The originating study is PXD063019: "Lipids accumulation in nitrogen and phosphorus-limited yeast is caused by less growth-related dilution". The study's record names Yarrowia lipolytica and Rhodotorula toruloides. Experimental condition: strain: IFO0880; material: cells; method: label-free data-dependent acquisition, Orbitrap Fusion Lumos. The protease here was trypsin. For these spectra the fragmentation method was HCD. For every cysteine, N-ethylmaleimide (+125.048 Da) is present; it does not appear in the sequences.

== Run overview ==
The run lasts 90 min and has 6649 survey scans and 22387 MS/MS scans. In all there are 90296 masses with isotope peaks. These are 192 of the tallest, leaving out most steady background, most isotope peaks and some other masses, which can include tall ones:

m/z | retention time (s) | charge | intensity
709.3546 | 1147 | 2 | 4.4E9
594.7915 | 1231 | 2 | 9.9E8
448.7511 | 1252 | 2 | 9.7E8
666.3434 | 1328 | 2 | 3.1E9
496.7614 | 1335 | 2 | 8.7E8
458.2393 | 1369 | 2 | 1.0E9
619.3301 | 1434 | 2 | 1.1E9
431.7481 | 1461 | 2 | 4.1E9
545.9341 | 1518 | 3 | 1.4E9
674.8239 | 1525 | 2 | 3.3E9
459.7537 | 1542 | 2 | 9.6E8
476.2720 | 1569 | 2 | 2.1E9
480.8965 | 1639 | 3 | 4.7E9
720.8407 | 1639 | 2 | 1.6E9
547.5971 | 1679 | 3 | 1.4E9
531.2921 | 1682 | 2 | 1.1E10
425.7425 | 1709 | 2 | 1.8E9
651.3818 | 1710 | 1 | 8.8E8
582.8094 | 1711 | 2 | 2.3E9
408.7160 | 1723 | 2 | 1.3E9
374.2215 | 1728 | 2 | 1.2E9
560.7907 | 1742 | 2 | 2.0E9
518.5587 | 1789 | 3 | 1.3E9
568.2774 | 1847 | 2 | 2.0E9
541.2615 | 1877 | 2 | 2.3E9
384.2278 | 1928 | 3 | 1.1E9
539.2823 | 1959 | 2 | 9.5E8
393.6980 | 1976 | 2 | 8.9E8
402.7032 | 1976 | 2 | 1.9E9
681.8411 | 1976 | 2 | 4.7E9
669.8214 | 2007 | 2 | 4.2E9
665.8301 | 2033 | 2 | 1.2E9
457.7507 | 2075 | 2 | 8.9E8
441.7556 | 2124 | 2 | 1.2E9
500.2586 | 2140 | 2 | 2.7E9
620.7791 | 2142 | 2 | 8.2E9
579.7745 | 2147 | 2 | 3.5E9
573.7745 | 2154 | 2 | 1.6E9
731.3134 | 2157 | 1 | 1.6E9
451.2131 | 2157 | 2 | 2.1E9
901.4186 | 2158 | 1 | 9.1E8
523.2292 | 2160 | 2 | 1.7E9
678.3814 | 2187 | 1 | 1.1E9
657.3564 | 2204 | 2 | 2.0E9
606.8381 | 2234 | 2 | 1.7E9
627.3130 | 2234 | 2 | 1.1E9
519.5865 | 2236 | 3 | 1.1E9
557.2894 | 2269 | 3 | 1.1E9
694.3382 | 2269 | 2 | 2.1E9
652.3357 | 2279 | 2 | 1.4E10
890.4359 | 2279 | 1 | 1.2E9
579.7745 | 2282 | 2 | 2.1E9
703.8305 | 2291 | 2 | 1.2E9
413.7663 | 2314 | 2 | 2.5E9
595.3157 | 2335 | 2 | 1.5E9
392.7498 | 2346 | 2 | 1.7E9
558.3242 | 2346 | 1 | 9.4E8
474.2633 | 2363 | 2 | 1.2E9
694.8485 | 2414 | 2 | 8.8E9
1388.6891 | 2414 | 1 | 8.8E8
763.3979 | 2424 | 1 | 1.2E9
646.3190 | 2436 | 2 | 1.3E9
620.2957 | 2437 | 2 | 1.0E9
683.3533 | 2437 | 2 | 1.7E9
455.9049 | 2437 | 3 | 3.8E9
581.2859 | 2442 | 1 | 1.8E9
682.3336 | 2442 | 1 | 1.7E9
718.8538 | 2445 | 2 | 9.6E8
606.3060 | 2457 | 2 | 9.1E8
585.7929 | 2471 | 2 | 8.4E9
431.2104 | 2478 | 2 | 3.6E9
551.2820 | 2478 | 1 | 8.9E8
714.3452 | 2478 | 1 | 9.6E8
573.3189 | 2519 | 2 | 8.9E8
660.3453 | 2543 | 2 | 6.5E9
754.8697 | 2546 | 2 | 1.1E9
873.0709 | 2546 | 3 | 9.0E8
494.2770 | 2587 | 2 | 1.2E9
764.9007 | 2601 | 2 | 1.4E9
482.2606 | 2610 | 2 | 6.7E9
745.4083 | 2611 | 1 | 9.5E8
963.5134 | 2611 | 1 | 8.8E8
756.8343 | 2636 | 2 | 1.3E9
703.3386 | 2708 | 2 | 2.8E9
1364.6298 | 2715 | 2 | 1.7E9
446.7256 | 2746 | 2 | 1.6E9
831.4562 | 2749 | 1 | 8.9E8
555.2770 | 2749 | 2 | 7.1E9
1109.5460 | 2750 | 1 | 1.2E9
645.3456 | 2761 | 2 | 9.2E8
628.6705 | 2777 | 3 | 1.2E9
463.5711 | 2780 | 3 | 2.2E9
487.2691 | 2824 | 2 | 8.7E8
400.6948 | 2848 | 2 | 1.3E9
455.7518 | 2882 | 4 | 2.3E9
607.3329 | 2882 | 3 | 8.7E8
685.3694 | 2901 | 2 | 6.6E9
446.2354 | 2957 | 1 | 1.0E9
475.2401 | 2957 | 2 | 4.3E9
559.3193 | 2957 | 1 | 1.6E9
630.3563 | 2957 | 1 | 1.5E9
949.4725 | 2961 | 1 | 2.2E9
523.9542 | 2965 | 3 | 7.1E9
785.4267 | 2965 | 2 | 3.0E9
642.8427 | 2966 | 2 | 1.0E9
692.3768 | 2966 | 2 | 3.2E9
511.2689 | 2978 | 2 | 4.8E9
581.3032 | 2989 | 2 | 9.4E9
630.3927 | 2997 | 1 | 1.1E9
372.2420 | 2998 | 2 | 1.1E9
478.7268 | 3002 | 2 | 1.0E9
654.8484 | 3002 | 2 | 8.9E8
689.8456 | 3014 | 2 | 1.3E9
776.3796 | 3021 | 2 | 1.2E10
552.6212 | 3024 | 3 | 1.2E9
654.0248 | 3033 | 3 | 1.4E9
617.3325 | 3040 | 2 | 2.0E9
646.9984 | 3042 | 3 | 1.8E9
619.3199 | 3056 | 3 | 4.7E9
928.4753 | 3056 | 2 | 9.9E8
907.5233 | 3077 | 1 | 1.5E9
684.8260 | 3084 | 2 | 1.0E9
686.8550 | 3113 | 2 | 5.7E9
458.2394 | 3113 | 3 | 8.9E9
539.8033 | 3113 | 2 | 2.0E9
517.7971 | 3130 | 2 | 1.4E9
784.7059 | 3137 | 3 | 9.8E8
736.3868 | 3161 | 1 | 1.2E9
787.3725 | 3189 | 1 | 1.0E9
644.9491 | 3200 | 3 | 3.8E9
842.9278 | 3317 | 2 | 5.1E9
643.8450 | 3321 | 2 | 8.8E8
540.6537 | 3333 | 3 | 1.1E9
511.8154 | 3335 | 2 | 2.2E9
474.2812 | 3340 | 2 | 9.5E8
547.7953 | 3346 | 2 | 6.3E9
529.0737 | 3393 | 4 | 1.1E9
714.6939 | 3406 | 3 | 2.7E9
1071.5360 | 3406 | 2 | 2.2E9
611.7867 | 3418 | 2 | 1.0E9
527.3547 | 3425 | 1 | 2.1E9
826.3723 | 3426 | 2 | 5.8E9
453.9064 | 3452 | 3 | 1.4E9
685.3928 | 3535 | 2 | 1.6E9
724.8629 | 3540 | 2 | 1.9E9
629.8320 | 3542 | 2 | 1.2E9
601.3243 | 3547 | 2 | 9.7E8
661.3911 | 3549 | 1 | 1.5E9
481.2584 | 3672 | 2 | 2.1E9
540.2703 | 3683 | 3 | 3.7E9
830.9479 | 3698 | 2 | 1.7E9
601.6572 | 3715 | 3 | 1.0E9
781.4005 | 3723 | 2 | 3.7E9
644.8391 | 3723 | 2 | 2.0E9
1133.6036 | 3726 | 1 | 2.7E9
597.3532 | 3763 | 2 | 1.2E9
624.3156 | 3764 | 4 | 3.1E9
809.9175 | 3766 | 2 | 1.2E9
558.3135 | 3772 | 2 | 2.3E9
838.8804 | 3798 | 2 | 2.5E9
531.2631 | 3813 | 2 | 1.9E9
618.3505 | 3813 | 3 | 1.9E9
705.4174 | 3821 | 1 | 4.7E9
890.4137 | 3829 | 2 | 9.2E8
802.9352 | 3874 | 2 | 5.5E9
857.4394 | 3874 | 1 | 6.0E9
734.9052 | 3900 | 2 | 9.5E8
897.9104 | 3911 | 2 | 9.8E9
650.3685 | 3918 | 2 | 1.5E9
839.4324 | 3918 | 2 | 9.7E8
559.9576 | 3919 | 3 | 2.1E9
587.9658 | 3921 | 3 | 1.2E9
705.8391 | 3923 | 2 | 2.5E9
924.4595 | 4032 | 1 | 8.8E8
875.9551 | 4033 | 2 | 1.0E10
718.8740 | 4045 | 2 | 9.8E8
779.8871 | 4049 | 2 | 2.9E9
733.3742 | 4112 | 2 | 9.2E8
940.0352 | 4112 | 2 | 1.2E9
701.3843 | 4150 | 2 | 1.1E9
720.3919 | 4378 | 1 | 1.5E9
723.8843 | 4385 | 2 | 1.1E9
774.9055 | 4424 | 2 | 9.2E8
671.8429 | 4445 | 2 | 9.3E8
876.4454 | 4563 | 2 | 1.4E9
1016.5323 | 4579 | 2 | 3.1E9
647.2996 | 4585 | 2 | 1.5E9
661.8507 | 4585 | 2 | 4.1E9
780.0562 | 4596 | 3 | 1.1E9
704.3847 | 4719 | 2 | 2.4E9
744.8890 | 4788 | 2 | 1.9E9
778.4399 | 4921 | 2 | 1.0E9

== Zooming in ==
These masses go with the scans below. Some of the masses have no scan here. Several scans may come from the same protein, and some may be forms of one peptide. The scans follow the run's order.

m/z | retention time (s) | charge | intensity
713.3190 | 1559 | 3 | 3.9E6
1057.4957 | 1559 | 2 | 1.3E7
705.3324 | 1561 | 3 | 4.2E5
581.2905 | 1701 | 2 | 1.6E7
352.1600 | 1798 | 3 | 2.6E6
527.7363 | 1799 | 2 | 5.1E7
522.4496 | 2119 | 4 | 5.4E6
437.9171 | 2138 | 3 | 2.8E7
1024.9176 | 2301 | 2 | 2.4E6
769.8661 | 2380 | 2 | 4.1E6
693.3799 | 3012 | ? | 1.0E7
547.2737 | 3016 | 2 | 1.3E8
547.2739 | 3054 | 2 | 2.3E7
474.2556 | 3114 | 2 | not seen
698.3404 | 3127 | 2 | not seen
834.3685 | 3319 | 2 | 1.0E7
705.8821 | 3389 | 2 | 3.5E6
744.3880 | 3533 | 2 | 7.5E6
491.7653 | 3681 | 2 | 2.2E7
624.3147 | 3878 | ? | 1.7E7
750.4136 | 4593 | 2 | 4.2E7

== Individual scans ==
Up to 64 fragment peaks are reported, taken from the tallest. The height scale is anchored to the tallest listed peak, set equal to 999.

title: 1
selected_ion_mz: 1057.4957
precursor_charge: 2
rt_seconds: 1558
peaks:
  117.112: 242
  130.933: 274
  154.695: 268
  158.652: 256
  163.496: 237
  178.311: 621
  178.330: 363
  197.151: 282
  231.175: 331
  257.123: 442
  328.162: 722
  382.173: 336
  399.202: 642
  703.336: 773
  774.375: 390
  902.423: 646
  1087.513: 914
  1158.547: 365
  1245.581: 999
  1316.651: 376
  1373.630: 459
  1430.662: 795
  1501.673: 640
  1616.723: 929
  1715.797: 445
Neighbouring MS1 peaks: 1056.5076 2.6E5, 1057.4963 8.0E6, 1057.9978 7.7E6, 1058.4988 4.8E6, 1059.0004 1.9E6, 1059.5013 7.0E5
Candidates:
#1 NAAAAVDAGGASAGQGAAGGQGADAK (confident)
Source protein: Putative microtubule-associated protein (FGENESH: predicted gene_9.470, A0A0K3CJZ6)
Ions assigned: b3 (257.123), b4 (328.162), b5-NH3 (382.173), b5 (399.202), y8 (703.336), y9 (774.375), y11 (902.423), y13 (1087.513), y14 (1158.547), y15 (1245.581), y17 (1373.630), y18 (1430.662), y20 (1616.723), y21 (1715.797)

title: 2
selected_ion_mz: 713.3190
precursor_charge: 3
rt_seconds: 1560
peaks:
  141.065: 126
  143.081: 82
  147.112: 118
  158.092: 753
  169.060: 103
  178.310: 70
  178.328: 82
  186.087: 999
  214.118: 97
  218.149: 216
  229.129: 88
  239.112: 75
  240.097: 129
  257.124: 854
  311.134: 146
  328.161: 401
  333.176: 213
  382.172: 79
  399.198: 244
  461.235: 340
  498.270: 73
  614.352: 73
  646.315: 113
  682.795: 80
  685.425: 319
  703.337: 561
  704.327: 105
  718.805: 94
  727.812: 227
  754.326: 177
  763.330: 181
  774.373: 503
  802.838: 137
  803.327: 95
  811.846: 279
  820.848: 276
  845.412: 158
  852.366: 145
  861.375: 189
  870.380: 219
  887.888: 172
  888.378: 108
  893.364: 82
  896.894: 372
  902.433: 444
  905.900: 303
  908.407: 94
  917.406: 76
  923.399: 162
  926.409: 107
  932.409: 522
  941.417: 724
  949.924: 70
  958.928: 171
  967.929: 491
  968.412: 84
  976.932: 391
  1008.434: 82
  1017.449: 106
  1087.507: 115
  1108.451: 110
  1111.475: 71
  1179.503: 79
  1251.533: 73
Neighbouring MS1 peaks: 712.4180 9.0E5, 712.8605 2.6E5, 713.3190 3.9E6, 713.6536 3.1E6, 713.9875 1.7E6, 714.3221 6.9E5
Candidates: unidentified

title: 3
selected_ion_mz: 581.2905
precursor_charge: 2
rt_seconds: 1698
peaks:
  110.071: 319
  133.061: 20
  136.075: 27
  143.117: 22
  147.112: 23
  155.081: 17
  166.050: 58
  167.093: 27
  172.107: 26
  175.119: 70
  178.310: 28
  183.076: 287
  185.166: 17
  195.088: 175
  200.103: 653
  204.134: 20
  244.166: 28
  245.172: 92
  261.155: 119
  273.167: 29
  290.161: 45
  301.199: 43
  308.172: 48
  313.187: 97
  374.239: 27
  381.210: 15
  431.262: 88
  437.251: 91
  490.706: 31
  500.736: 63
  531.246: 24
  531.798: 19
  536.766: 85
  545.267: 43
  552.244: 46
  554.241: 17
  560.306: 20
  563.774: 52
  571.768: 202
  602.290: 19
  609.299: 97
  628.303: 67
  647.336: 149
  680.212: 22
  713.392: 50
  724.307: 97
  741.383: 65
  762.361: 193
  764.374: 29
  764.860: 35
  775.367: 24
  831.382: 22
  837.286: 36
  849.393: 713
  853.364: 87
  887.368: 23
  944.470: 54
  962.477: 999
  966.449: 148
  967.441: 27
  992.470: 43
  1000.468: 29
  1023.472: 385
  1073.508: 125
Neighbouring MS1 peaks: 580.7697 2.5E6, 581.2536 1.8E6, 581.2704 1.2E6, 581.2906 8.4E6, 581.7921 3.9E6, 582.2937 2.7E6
Candidates:
#1 AQLSDSEGLGGK (confident)
Source protein: non-chaperonin molecular chaperone ATPase (FGENESH: predicted gene_1.540, A0A0K3C4V2)
Ions assigned: y1 (147.112), a2 (172.107), b2-NH3 (183.076), b2 (200.103), y2 (204.134), y3 (261.155), b3 (313.187), y4 (374.239), y5 (431.262), y11-H2O(2+) (536.766), y6 (560.306), y7 (647.336), y8 (762.361), y9-H2O (831.382), y9 (849.393), y10-H2O (944.470), y10 (962.477), y11-NH3 (1073.508)
Looks chimeric with: HGLEDGDYVR (2+), giving y1 (175.119), b2 (195.088), b3 (308.172), y3 (437.251), b5 (552.244), y5 (609.299), y7 (853.364), y8 (966.449), y9 (1023.472)

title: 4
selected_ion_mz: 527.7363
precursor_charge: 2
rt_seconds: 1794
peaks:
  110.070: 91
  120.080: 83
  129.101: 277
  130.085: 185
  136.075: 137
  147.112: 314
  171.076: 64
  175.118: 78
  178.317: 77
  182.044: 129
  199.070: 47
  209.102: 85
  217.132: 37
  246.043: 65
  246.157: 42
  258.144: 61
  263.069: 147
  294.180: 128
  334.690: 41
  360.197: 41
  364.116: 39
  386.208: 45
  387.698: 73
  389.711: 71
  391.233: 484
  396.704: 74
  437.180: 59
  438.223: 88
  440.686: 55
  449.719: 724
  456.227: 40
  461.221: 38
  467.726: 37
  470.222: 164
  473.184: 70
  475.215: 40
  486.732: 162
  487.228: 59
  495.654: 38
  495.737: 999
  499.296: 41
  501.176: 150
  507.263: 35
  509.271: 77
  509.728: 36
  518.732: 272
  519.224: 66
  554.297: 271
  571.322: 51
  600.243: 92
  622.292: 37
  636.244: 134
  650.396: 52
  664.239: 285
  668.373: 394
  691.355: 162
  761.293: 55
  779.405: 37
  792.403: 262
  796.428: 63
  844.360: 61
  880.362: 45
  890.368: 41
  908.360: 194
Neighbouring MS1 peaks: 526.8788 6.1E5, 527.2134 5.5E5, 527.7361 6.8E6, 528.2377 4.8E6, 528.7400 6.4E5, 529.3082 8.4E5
Candidates:
#1 DM[Oxidation]THYPFK (confident)
Source protein: non-chaperonin molecular chaperone ATPase (FGENESH: predicted gene_1.540, A0A0K3C4V2)
Ions assigned: imm(H) (110.070), imm(F) (120.080), y1-H2O (129.101), y1-NH3 (130.085), imm(Y) (136.075), y1 (147.112), b2-CH4SO (199.070), b2 (263.069), y2 (294.180), b3 (364.116), y6-H2O(2+) (387.698), y3 (391.233), y6(2+) (396.704), b4-CH4SO (437.180), y7-CH4SO(2+) (438.223), y7-H2O(2+) (461.221), y7(2+) (470.222), a4 (473.184), prec-CH4SO(2+) (495.737), b4 (501.176), prec-H2O(2+) (518.732), prec-NH3(2+) (519.224), y4 (554.297), b5-CH4SO (600.243), a5 (636.244), b5 (664.239), y5 (691.355), b6 (761.293), y6 (792.403), b7-CH4SO (844.360), a7 (880.362), b7 (908.360)

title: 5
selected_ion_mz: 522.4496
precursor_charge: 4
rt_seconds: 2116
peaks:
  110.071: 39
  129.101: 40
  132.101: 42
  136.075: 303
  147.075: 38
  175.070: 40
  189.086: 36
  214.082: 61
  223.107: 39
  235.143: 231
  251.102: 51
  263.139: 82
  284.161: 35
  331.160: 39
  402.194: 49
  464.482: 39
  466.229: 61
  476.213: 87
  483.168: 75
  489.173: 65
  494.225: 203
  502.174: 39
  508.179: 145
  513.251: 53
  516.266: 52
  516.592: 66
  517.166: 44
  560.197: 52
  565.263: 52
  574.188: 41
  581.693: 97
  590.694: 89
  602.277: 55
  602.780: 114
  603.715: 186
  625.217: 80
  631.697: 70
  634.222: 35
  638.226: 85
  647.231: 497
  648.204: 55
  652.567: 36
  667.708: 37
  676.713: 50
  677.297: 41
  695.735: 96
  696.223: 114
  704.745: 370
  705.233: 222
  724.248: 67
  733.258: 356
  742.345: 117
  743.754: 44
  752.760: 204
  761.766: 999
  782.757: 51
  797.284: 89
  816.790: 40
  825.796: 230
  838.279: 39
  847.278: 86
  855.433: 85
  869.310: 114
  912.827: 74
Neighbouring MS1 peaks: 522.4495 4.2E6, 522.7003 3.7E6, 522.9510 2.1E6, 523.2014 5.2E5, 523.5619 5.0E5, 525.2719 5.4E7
Candidates:
#1 VYSSGAGGDSSSSSSGYHDEL plus a calcium ion in place of two protons (+37.947 Da), site not determined (probable)
Source protein: non-chaperonin molecular chaperone ATPase (FGENESH: predicted gene_1.540, A0A0K3C4V2)
Ions assigned: imm(H) (110.071), y1 (132.101), imm(Y) (136.075), int. SS-CO (147.075), int. SS (175.070), int. YS-CO (223.107), a2 (235.143), int. YS (251.102), b2 (263.139), a5 (466.229), b5-H2O (476.213), b5 (494.225), y10(2+) (560.197), b6 (565.263), y11(2+) (603.715), y12-H2O(2+) (638.226), y12(2+) (647.231), y13-H2O(2+) (695.735), y5-H2O (696.223), y13(2+) (704.745), y14-H2O(2+) (724.248), y14(2+) (733.258), y15-H2O(2+) (752.760), y15(2+) (761.766), y16(2+) (797.284), y17-H2O(2+) (816.790), y17(2+) (825.796), y18(2+) (869.310), y19(2+) (912.827)

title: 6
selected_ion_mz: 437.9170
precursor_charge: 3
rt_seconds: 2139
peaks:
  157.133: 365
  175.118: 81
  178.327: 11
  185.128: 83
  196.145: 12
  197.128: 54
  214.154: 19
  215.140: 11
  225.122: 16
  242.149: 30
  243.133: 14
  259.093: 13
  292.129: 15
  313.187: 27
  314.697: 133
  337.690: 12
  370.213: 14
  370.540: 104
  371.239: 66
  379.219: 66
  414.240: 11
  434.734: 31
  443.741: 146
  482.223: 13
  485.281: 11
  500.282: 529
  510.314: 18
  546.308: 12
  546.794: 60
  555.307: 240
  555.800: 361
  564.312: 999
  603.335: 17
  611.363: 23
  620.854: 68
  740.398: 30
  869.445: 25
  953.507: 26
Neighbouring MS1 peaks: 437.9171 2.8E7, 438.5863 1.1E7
Candidates:
#1 ALQLEETRPVR (confident)
Source protein: Putative microtubule-associated protein (FGENESH: predicted gene_9.470, A0A0K3CJZ6)
Ions assigned: a2 (157.133), y1 (175.118), b2 (185.128), int. PV (197.128), int. LQ-CO (214.154), int. LE-CO (215.140), int. LE-H2O (225.122), int. LQ (242.149), int. LE (243.133), int. EE (259.093), b3 (313.187), y5(2+) (314.697), y6-H2O(2+) (370.213), y3 (371.239), y6(2+) (379.219), y10(3+) (414.240), y7-H2O(2+) (434.734), y7(2+) (443.741), y8(2+) (500.282), y4-NH3 (510.314), y9-NH3(2+) (555.800), y9(2+) (564.312), y5-NH3 (611.363), y10(2+) (620.854), y6-NH3 (740.398), y7-NH3 (869.445)

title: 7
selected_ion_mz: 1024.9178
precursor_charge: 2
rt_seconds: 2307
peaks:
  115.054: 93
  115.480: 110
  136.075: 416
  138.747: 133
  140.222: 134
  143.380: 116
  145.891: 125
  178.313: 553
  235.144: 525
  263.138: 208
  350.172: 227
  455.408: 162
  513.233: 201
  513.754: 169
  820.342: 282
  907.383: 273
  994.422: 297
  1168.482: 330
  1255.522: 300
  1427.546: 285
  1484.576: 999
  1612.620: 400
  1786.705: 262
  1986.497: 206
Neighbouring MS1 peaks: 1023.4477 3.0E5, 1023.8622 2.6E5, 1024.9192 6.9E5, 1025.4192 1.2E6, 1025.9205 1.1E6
Candidates:
#1 VYSSGAGGDSSSSSSGYHDEL (confident)
Source protein: non-chaperonin molecular chaperone ATPase (FGENESH: predicted gene_1.540, A0A0K3C4V2)
Ions assigned: imm(Y) (136.075), a2 (235.144), b2 (263.138), b3 (350.172), y4 (513.233), y7 (820.342), y8 (907.383), y9 (994.422), y11 (1168.482), y12 (1255.522), y14 (1427.546), y15 (1484.576), y17 (1612.620), y19 (1786.705)

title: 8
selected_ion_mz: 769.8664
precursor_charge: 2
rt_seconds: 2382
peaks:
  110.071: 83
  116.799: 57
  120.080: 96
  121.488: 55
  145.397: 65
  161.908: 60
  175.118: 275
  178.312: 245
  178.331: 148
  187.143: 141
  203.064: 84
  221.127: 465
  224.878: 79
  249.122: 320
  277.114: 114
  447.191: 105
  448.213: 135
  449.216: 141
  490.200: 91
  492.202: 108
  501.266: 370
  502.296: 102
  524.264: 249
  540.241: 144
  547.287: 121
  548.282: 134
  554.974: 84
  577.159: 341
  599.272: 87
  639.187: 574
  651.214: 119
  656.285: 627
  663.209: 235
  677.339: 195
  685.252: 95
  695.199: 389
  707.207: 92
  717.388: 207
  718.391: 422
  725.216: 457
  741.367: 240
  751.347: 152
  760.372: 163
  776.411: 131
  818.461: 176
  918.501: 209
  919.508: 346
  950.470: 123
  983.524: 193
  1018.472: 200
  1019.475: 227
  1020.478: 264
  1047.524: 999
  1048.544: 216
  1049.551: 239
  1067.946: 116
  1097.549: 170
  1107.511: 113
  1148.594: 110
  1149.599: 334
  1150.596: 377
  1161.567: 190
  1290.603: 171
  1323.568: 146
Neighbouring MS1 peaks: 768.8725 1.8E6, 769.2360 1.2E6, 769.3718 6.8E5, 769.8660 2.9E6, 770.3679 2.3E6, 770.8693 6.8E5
Candidates:
#1 TFENPSSVNAVM[Oxidation]AR (confident)
Source protein: RHTO0S17e00364g1_1 (RHTO0S_17e00364g, A0A061BK35)
Ions assigned: imm(F) (120.080), y1 (175.118), a2 (221.127), b2 (249.122), b4 (492.202), y10(2+) (524.264), y6 (677.339), y7 (776.411), y9 (950.470), y10-CH4SO (983.524), y10 (1047.524), y11 (1161.567), y12 (1290.603)

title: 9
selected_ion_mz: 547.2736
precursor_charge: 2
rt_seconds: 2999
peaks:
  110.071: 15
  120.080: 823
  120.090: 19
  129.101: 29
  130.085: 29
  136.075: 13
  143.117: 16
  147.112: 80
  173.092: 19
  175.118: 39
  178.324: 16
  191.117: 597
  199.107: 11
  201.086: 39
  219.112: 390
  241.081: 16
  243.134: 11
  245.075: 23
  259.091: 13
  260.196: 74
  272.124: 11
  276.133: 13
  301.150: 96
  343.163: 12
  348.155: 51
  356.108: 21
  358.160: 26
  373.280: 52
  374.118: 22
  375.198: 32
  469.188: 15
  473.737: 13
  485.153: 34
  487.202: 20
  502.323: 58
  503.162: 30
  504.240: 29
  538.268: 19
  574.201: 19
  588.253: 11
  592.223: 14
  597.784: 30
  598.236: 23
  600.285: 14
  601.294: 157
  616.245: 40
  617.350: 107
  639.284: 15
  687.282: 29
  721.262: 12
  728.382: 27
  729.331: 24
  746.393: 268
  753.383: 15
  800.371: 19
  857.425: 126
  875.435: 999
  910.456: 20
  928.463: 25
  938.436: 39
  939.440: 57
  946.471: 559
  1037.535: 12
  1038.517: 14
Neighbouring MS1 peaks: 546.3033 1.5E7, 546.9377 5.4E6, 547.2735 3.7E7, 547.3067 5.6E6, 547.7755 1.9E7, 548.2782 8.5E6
Candidates:
#1 FAEEDELLK (confident)
Source protein: non-chaperonin molecular chaperone ATPase (FGENESH: predicted gene_1.540, A0A0K3C4V2)
Ions assigned: imm(F) (120.080), y1-H2O (129.101), y1-NH3 (130.085), y1 (147.112), int. AE-CO (173.092), a2 (191.117), int. AE (201.086), b2 (219.112), int. EE-H2O (241.081), int. EL (243.134), int. ED (245.075), int. EE (259.091), y2 (260.196), b3 (348.155), int. EED-H2O (356.108), int. DEL (358.160), y3 (373.280), int. EED (374.118), y8(2+) (473.737), int. EDEL (487.202), y4 (502.323), int. EEDE (503.162), prec-H2O(2+) (538.268), b5 (592.223), y5 (617.350), b6 (721.262), y6-H2O (728.382), y6 (746.393), y7-H2O (857.425), y7 (875.435), y8-H2O (928.463), y8 (946.471)

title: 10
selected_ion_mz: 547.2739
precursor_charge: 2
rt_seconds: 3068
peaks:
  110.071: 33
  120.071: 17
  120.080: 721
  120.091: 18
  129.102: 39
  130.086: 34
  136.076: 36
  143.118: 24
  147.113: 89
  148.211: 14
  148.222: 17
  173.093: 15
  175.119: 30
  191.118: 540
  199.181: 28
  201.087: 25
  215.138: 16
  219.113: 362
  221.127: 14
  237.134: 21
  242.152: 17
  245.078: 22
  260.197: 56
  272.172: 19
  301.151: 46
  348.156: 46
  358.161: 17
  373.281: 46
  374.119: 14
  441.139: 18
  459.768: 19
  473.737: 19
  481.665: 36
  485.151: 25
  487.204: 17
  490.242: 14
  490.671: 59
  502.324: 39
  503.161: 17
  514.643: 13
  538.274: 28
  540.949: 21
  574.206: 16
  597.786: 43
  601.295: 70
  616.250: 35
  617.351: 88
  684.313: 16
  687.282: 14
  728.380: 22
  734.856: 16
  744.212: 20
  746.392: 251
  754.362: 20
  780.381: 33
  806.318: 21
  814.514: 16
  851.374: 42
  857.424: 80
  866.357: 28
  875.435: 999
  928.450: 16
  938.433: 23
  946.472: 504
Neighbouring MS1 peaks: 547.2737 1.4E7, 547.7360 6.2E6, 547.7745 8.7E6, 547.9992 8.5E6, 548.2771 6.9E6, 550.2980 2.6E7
Same precursor as scan 9. Recurring here: scan 9's y2, y3, y4, y5, y6, y7, y8 and y8(2+).
Candidates:
#1 FAEEDELLK (confident)
Source protein: non-chaperonin molecular chaperone ATPase (FGENESH: predicted gene_1.540, A0A0K3C4V2)
Ions assigned: imm(F) (120.080), y1-H2O (129.102), y1-NH3 (130.086), y1 (147.113), int. AE-CO (173.093), a2 (191.118), int. AE (201.087), b2 (219.113), int. ED (245.078), y2 (260.197), b3 (348.156), int. DEL (358.161), y3 (373.281), int. EED (374.119), y8(2+) (473.737), int. EDEL (487.204), y4 (502.324), int. EEDE (503.161), prec-H2O(2+) (538.274), y5 (617.351), y6-H2O (728.380), y6 (746.392), y7-H2O (857.424), y7 (875.435), y8 (946.472)

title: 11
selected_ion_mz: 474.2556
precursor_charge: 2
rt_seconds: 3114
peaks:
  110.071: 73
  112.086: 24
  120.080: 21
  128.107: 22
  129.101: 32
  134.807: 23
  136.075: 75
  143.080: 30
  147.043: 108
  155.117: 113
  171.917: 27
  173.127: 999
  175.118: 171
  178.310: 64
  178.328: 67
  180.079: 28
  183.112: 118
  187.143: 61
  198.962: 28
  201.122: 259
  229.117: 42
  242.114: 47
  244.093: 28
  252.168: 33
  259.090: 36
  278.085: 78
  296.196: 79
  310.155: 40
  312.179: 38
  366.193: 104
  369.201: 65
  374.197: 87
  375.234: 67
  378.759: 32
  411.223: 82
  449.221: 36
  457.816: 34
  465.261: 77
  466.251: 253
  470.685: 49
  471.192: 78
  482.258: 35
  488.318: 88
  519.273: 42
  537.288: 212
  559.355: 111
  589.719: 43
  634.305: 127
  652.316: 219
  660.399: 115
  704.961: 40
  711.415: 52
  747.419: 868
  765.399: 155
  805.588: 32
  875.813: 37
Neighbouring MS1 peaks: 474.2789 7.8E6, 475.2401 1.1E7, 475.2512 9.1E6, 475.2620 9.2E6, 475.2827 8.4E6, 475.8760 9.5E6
Candidates: unassigned

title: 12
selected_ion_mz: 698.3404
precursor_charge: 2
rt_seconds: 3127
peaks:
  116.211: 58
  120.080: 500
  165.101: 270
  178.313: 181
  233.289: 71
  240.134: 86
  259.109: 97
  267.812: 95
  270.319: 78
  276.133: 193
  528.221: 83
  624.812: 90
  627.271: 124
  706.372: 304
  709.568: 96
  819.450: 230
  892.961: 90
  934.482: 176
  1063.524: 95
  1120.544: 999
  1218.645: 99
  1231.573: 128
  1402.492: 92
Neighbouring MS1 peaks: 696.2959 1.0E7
Candidates:
#1 FQGEDLSETLTR (confident)
Source protein: non-chaperonin molecular chaperone ATPase (FGENESH: predicted gene_1.540, A0A0K3C4V2)
Ions assigned: imm(F) (120.080), b2-NH3 (259.109), b2 (276.133), y11(2+) (624.812), y6 (706.372), y7 (819.450), y8 (934.482), y9 (1063.524), y10 (1120.544), y11-NH3 (1231.573)

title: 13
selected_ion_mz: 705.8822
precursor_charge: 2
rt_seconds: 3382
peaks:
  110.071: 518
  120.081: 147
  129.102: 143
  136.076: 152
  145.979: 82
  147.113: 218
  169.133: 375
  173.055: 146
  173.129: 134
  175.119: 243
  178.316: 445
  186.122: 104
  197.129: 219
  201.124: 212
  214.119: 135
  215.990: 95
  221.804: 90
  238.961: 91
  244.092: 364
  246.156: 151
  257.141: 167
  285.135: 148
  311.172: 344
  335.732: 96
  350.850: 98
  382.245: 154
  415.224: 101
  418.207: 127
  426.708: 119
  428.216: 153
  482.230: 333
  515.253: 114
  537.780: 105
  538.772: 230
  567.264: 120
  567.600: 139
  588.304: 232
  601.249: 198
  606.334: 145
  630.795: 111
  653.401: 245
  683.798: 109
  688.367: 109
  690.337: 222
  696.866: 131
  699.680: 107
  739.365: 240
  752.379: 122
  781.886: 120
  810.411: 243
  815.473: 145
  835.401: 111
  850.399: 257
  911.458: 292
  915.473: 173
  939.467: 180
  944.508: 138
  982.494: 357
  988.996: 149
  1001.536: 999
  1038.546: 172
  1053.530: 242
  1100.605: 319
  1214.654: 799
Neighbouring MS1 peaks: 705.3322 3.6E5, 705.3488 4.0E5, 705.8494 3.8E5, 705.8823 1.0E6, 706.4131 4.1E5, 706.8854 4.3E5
Candidates:
#1 PVNVGEEGEVLIR (confident)
Source protein: RHTO0S04e00848g1_1 (RHTO0S_04e00848g, A0A061ANA7)
Ions assigned: a2 (169.133), y1 (175.119), b2 (197.129), b3 (311.172), prec-H2O(2+) (696.866), y7 (815.473), y8 (944.508), y9 (1001.536), y10 (1100.605), y11 (1214.654)

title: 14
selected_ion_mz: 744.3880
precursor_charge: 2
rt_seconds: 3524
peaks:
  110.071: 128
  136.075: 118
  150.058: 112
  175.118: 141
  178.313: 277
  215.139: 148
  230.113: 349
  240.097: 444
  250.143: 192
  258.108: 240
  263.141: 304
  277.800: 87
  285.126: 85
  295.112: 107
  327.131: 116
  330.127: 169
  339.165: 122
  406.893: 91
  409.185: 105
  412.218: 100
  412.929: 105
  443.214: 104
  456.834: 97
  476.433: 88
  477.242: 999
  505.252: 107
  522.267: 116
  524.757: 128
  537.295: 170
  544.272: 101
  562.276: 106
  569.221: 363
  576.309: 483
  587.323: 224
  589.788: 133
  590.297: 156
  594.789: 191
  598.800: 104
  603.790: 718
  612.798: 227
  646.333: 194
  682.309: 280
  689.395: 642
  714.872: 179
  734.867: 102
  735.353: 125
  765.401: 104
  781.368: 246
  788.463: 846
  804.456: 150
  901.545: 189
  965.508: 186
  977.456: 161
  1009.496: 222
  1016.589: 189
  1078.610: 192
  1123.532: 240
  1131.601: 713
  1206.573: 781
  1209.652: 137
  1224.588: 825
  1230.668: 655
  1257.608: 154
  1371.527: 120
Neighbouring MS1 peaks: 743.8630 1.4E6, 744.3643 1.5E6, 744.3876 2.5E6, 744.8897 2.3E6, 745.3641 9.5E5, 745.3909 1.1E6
Candidates:
#1 EQVDDIVLVGGSTR (confident)
Source protein: non-chaperonin molecular chaperone ATPase (FGENESH: predicted gene_1.540, A0A0K3C4V2)
Ions assigned: y1 (175.118), a2 (230.113), b2-H2O (240.097), b2 (258.108), int. VDD (330.127), b3-H2O (339.165), int. VDDI (443.214), y5 (477.242), b5-H2O (569.221), y6 (576.309), b6-H2O (682.309), y7 (689.395), b7-H2O (781.368), y8 (788.463), y9 (901.545), y11 (1131.601), y12 (1230.668)

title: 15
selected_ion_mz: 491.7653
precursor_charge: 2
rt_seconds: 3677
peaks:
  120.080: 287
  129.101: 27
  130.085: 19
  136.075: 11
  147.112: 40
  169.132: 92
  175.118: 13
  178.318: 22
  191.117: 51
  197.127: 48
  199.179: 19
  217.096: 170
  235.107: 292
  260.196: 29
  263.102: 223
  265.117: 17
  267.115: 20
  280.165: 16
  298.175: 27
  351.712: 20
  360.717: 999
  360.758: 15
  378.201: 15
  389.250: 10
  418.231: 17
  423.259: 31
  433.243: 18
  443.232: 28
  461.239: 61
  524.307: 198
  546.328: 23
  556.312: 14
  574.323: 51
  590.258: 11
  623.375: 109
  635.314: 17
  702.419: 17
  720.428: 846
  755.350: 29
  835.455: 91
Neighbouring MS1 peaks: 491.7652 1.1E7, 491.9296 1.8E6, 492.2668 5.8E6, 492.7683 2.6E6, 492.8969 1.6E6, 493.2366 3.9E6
Candidates:
#1 FDPVTYLK (confident)
Source protein: RHTO0S04e00848g1_1 (RHTO0S_04e00848g, A0A061ANA7)
Ions assigned: imm(F) (120.080), y1-H2O (129.101), y1-NH3 (130.085), imm(Y) (136.075), y1 (147.112), int. PV-CO (169.132), int. PV (197.127), a2 (235.107), y2 (260.196), b2 (263.102), int. TY (265.117), int. PVT-H2O (280.165), int. PVT (298.175), y6-H2O(2+) (351.712), y6(2+) (360.717), int. TYL (378.201), y7(2+) (418.231), y3 (423.259), int. PVTY (461.239), y4 (524.307), int. PVTYL (574.323), y5 (623.375), y6-H2O (702.419), y6 (720.428), y7 (835.455)

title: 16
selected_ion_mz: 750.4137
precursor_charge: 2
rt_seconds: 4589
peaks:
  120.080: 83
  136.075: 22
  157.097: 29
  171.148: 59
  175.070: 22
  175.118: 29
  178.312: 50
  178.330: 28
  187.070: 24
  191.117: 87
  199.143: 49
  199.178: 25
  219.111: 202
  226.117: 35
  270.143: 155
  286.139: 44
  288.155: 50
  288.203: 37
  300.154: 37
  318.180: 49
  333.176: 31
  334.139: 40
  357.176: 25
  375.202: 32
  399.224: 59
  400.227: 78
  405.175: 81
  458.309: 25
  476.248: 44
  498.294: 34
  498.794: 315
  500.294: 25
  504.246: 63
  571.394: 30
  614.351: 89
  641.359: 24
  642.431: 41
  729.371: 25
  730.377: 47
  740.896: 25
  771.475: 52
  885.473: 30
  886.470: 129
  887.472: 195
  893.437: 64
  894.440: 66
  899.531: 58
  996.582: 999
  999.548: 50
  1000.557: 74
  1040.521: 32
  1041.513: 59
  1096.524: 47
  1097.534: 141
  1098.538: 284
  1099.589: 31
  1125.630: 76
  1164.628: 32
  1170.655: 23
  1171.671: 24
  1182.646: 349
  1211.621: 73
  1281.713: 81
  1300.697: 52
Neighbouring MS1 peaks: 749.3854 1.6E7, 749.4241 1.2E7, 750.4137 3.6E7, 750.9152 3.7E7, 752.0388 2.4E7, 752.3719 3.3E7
Candidates:
#1 FAVGEPQEALAVLR (confident)
Source protein: Putative microtubule-associated protein (FGENESH: predicted gene_9.470, A0A0K3CJZ6)
Ions assigned: imm(F) (120.080), int. VG (157.097), y1 (175.118), int. GE (187.070), a2 (191.117), b2 (219.111), int. PQ (226.117), int. VGE (286.139), y2 (288.203), b3 (318.180), int. AVGE (357.176), b4 (375.202), y4 (458.309), a5 (476.248), y9(2+) (498.794), b5 (504.246), y5 (571.394), y12(2+) (641.359), y6 (642.431), y7 (771.475), y8 (899.531), y9 (996.582), b11-NH3 (1096.524), y10 (1125.630), y11-H2O (1164.628), y11 (1182.646), y12 (1281.713)
Looks chimeric with: SSLLGFYDPAIGEK (2+), giving b2 (175.070), b3 (288.155), y3 (333.176), y6 (614.351), y7 (729.371)

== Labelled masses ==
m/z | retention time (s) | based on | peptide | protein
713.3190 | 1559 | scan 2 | unknown | -
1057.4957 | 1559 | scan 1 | NAAAAVDAGGASAGQGAAGGQGADAK | Putative microtubule-associated protein (A0A0K3CJZ6)
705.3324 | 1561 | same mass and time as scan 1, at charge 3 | NAAAAVDAGGASAGQGAAGGQGADAK | Putative microtubule-associated protein (A0A0K3CJZ6)
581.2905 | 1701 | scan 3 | AQLSDSEGLGGK | non-chaperonin molecular chaperone ATPase (A0A0K3C4V2)
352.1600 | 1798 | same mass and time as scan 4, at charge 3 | DM[Oxidation]THYPFK | non-chaperonin molecular chaperone ATPase (A0A0K3C4V2)
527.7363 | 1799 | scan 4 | DM[Oxidation]THYPFK | non-chaperonin molecular chaperone ATPase (A0A0K3C4V2)
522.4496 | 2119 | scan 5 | VYSSGAGGDSSSSSSGYHDEL and a calcium ion in place of two protons (+37.947 Da), position not fixed by the fragments | non-chaperonin molecular chaperone ATPase (A0A0K3C4V2)
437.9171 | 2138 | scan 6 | ALQLEETRPVR | Putative microtubule-associated protein (A0A0K3CJZ6)
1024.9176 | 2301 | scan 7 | VYSSGAGGDSSSSSSGYHDEL | non-chaperonin molecular chaperone ATPase (A0A0K3C4V2)
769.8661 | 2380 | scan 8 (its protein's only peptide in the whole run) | TFENPSSVNAVM[Oxidation]AR | RHTO0S17e00364g1_1 (A0A061BK35) (rests on one peptide)
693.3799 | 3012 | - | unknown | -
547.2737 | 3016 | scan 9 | FAEEDELLK | non-chaperonin molecular chaperone ATPase (A0A0K3C4V2)
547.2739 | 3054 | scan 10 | FAEEDELLK | non-chaperonin molecular chaperone ATPase (A0A0K3C4V2)
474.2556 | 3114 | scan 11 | unknown | -
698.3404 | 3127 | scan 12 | FQGEDLSETLTR | non-chaperonin molecular chaperone ATPase (A0A0K3C4V2)
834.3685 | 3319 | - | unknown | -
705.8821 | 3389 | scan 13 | PVNVGEEGEVLIR | RHTO0S04e00848g1_1 (A0A061ANA7)
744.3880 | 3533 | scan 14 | EQVDDIVLVGGSTR | non-chaperonin molecular chaperone ATPase (A0A0K3C4V2)
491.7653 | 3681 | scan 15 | FDPVTYLK | RHTO0S04e00848g1_1 (A0A061ANA7)
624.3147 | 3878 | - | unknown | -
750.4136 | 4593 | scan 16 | FAVGEPQEALAVLR | Putative microtubule-associated protein (A0A0K3CJZ6)

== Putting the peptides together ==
- Scans 1, 6 and 16: 3 peptides of Putative microtubule-associated protein (FGENESH: predicted gene_9.470, A0A0K3CJZ6). These scans cover residues 56-81, 186-199 and 1026-1036 of its 1046 residues.
- Scans 3, 4, 5, 7, 9, 10, 12 and 14: 6 peptides of non-chaperonin molecular chaperone ATPase (FGENESH: predicted gene_1.540, A0A0K3C4V2). These scans cover residues 113-120, 316-327, 357-370, 551-559, 577-588 and 638-658 of its 658 residues.
- Scans 13 and 15: 2 peptides of RHTO0S04e00848g1_1 (RHTO0S_04e00848g, A0A061ANA7). These scans cover residues 332-339 and 448-460 of its 630 residues.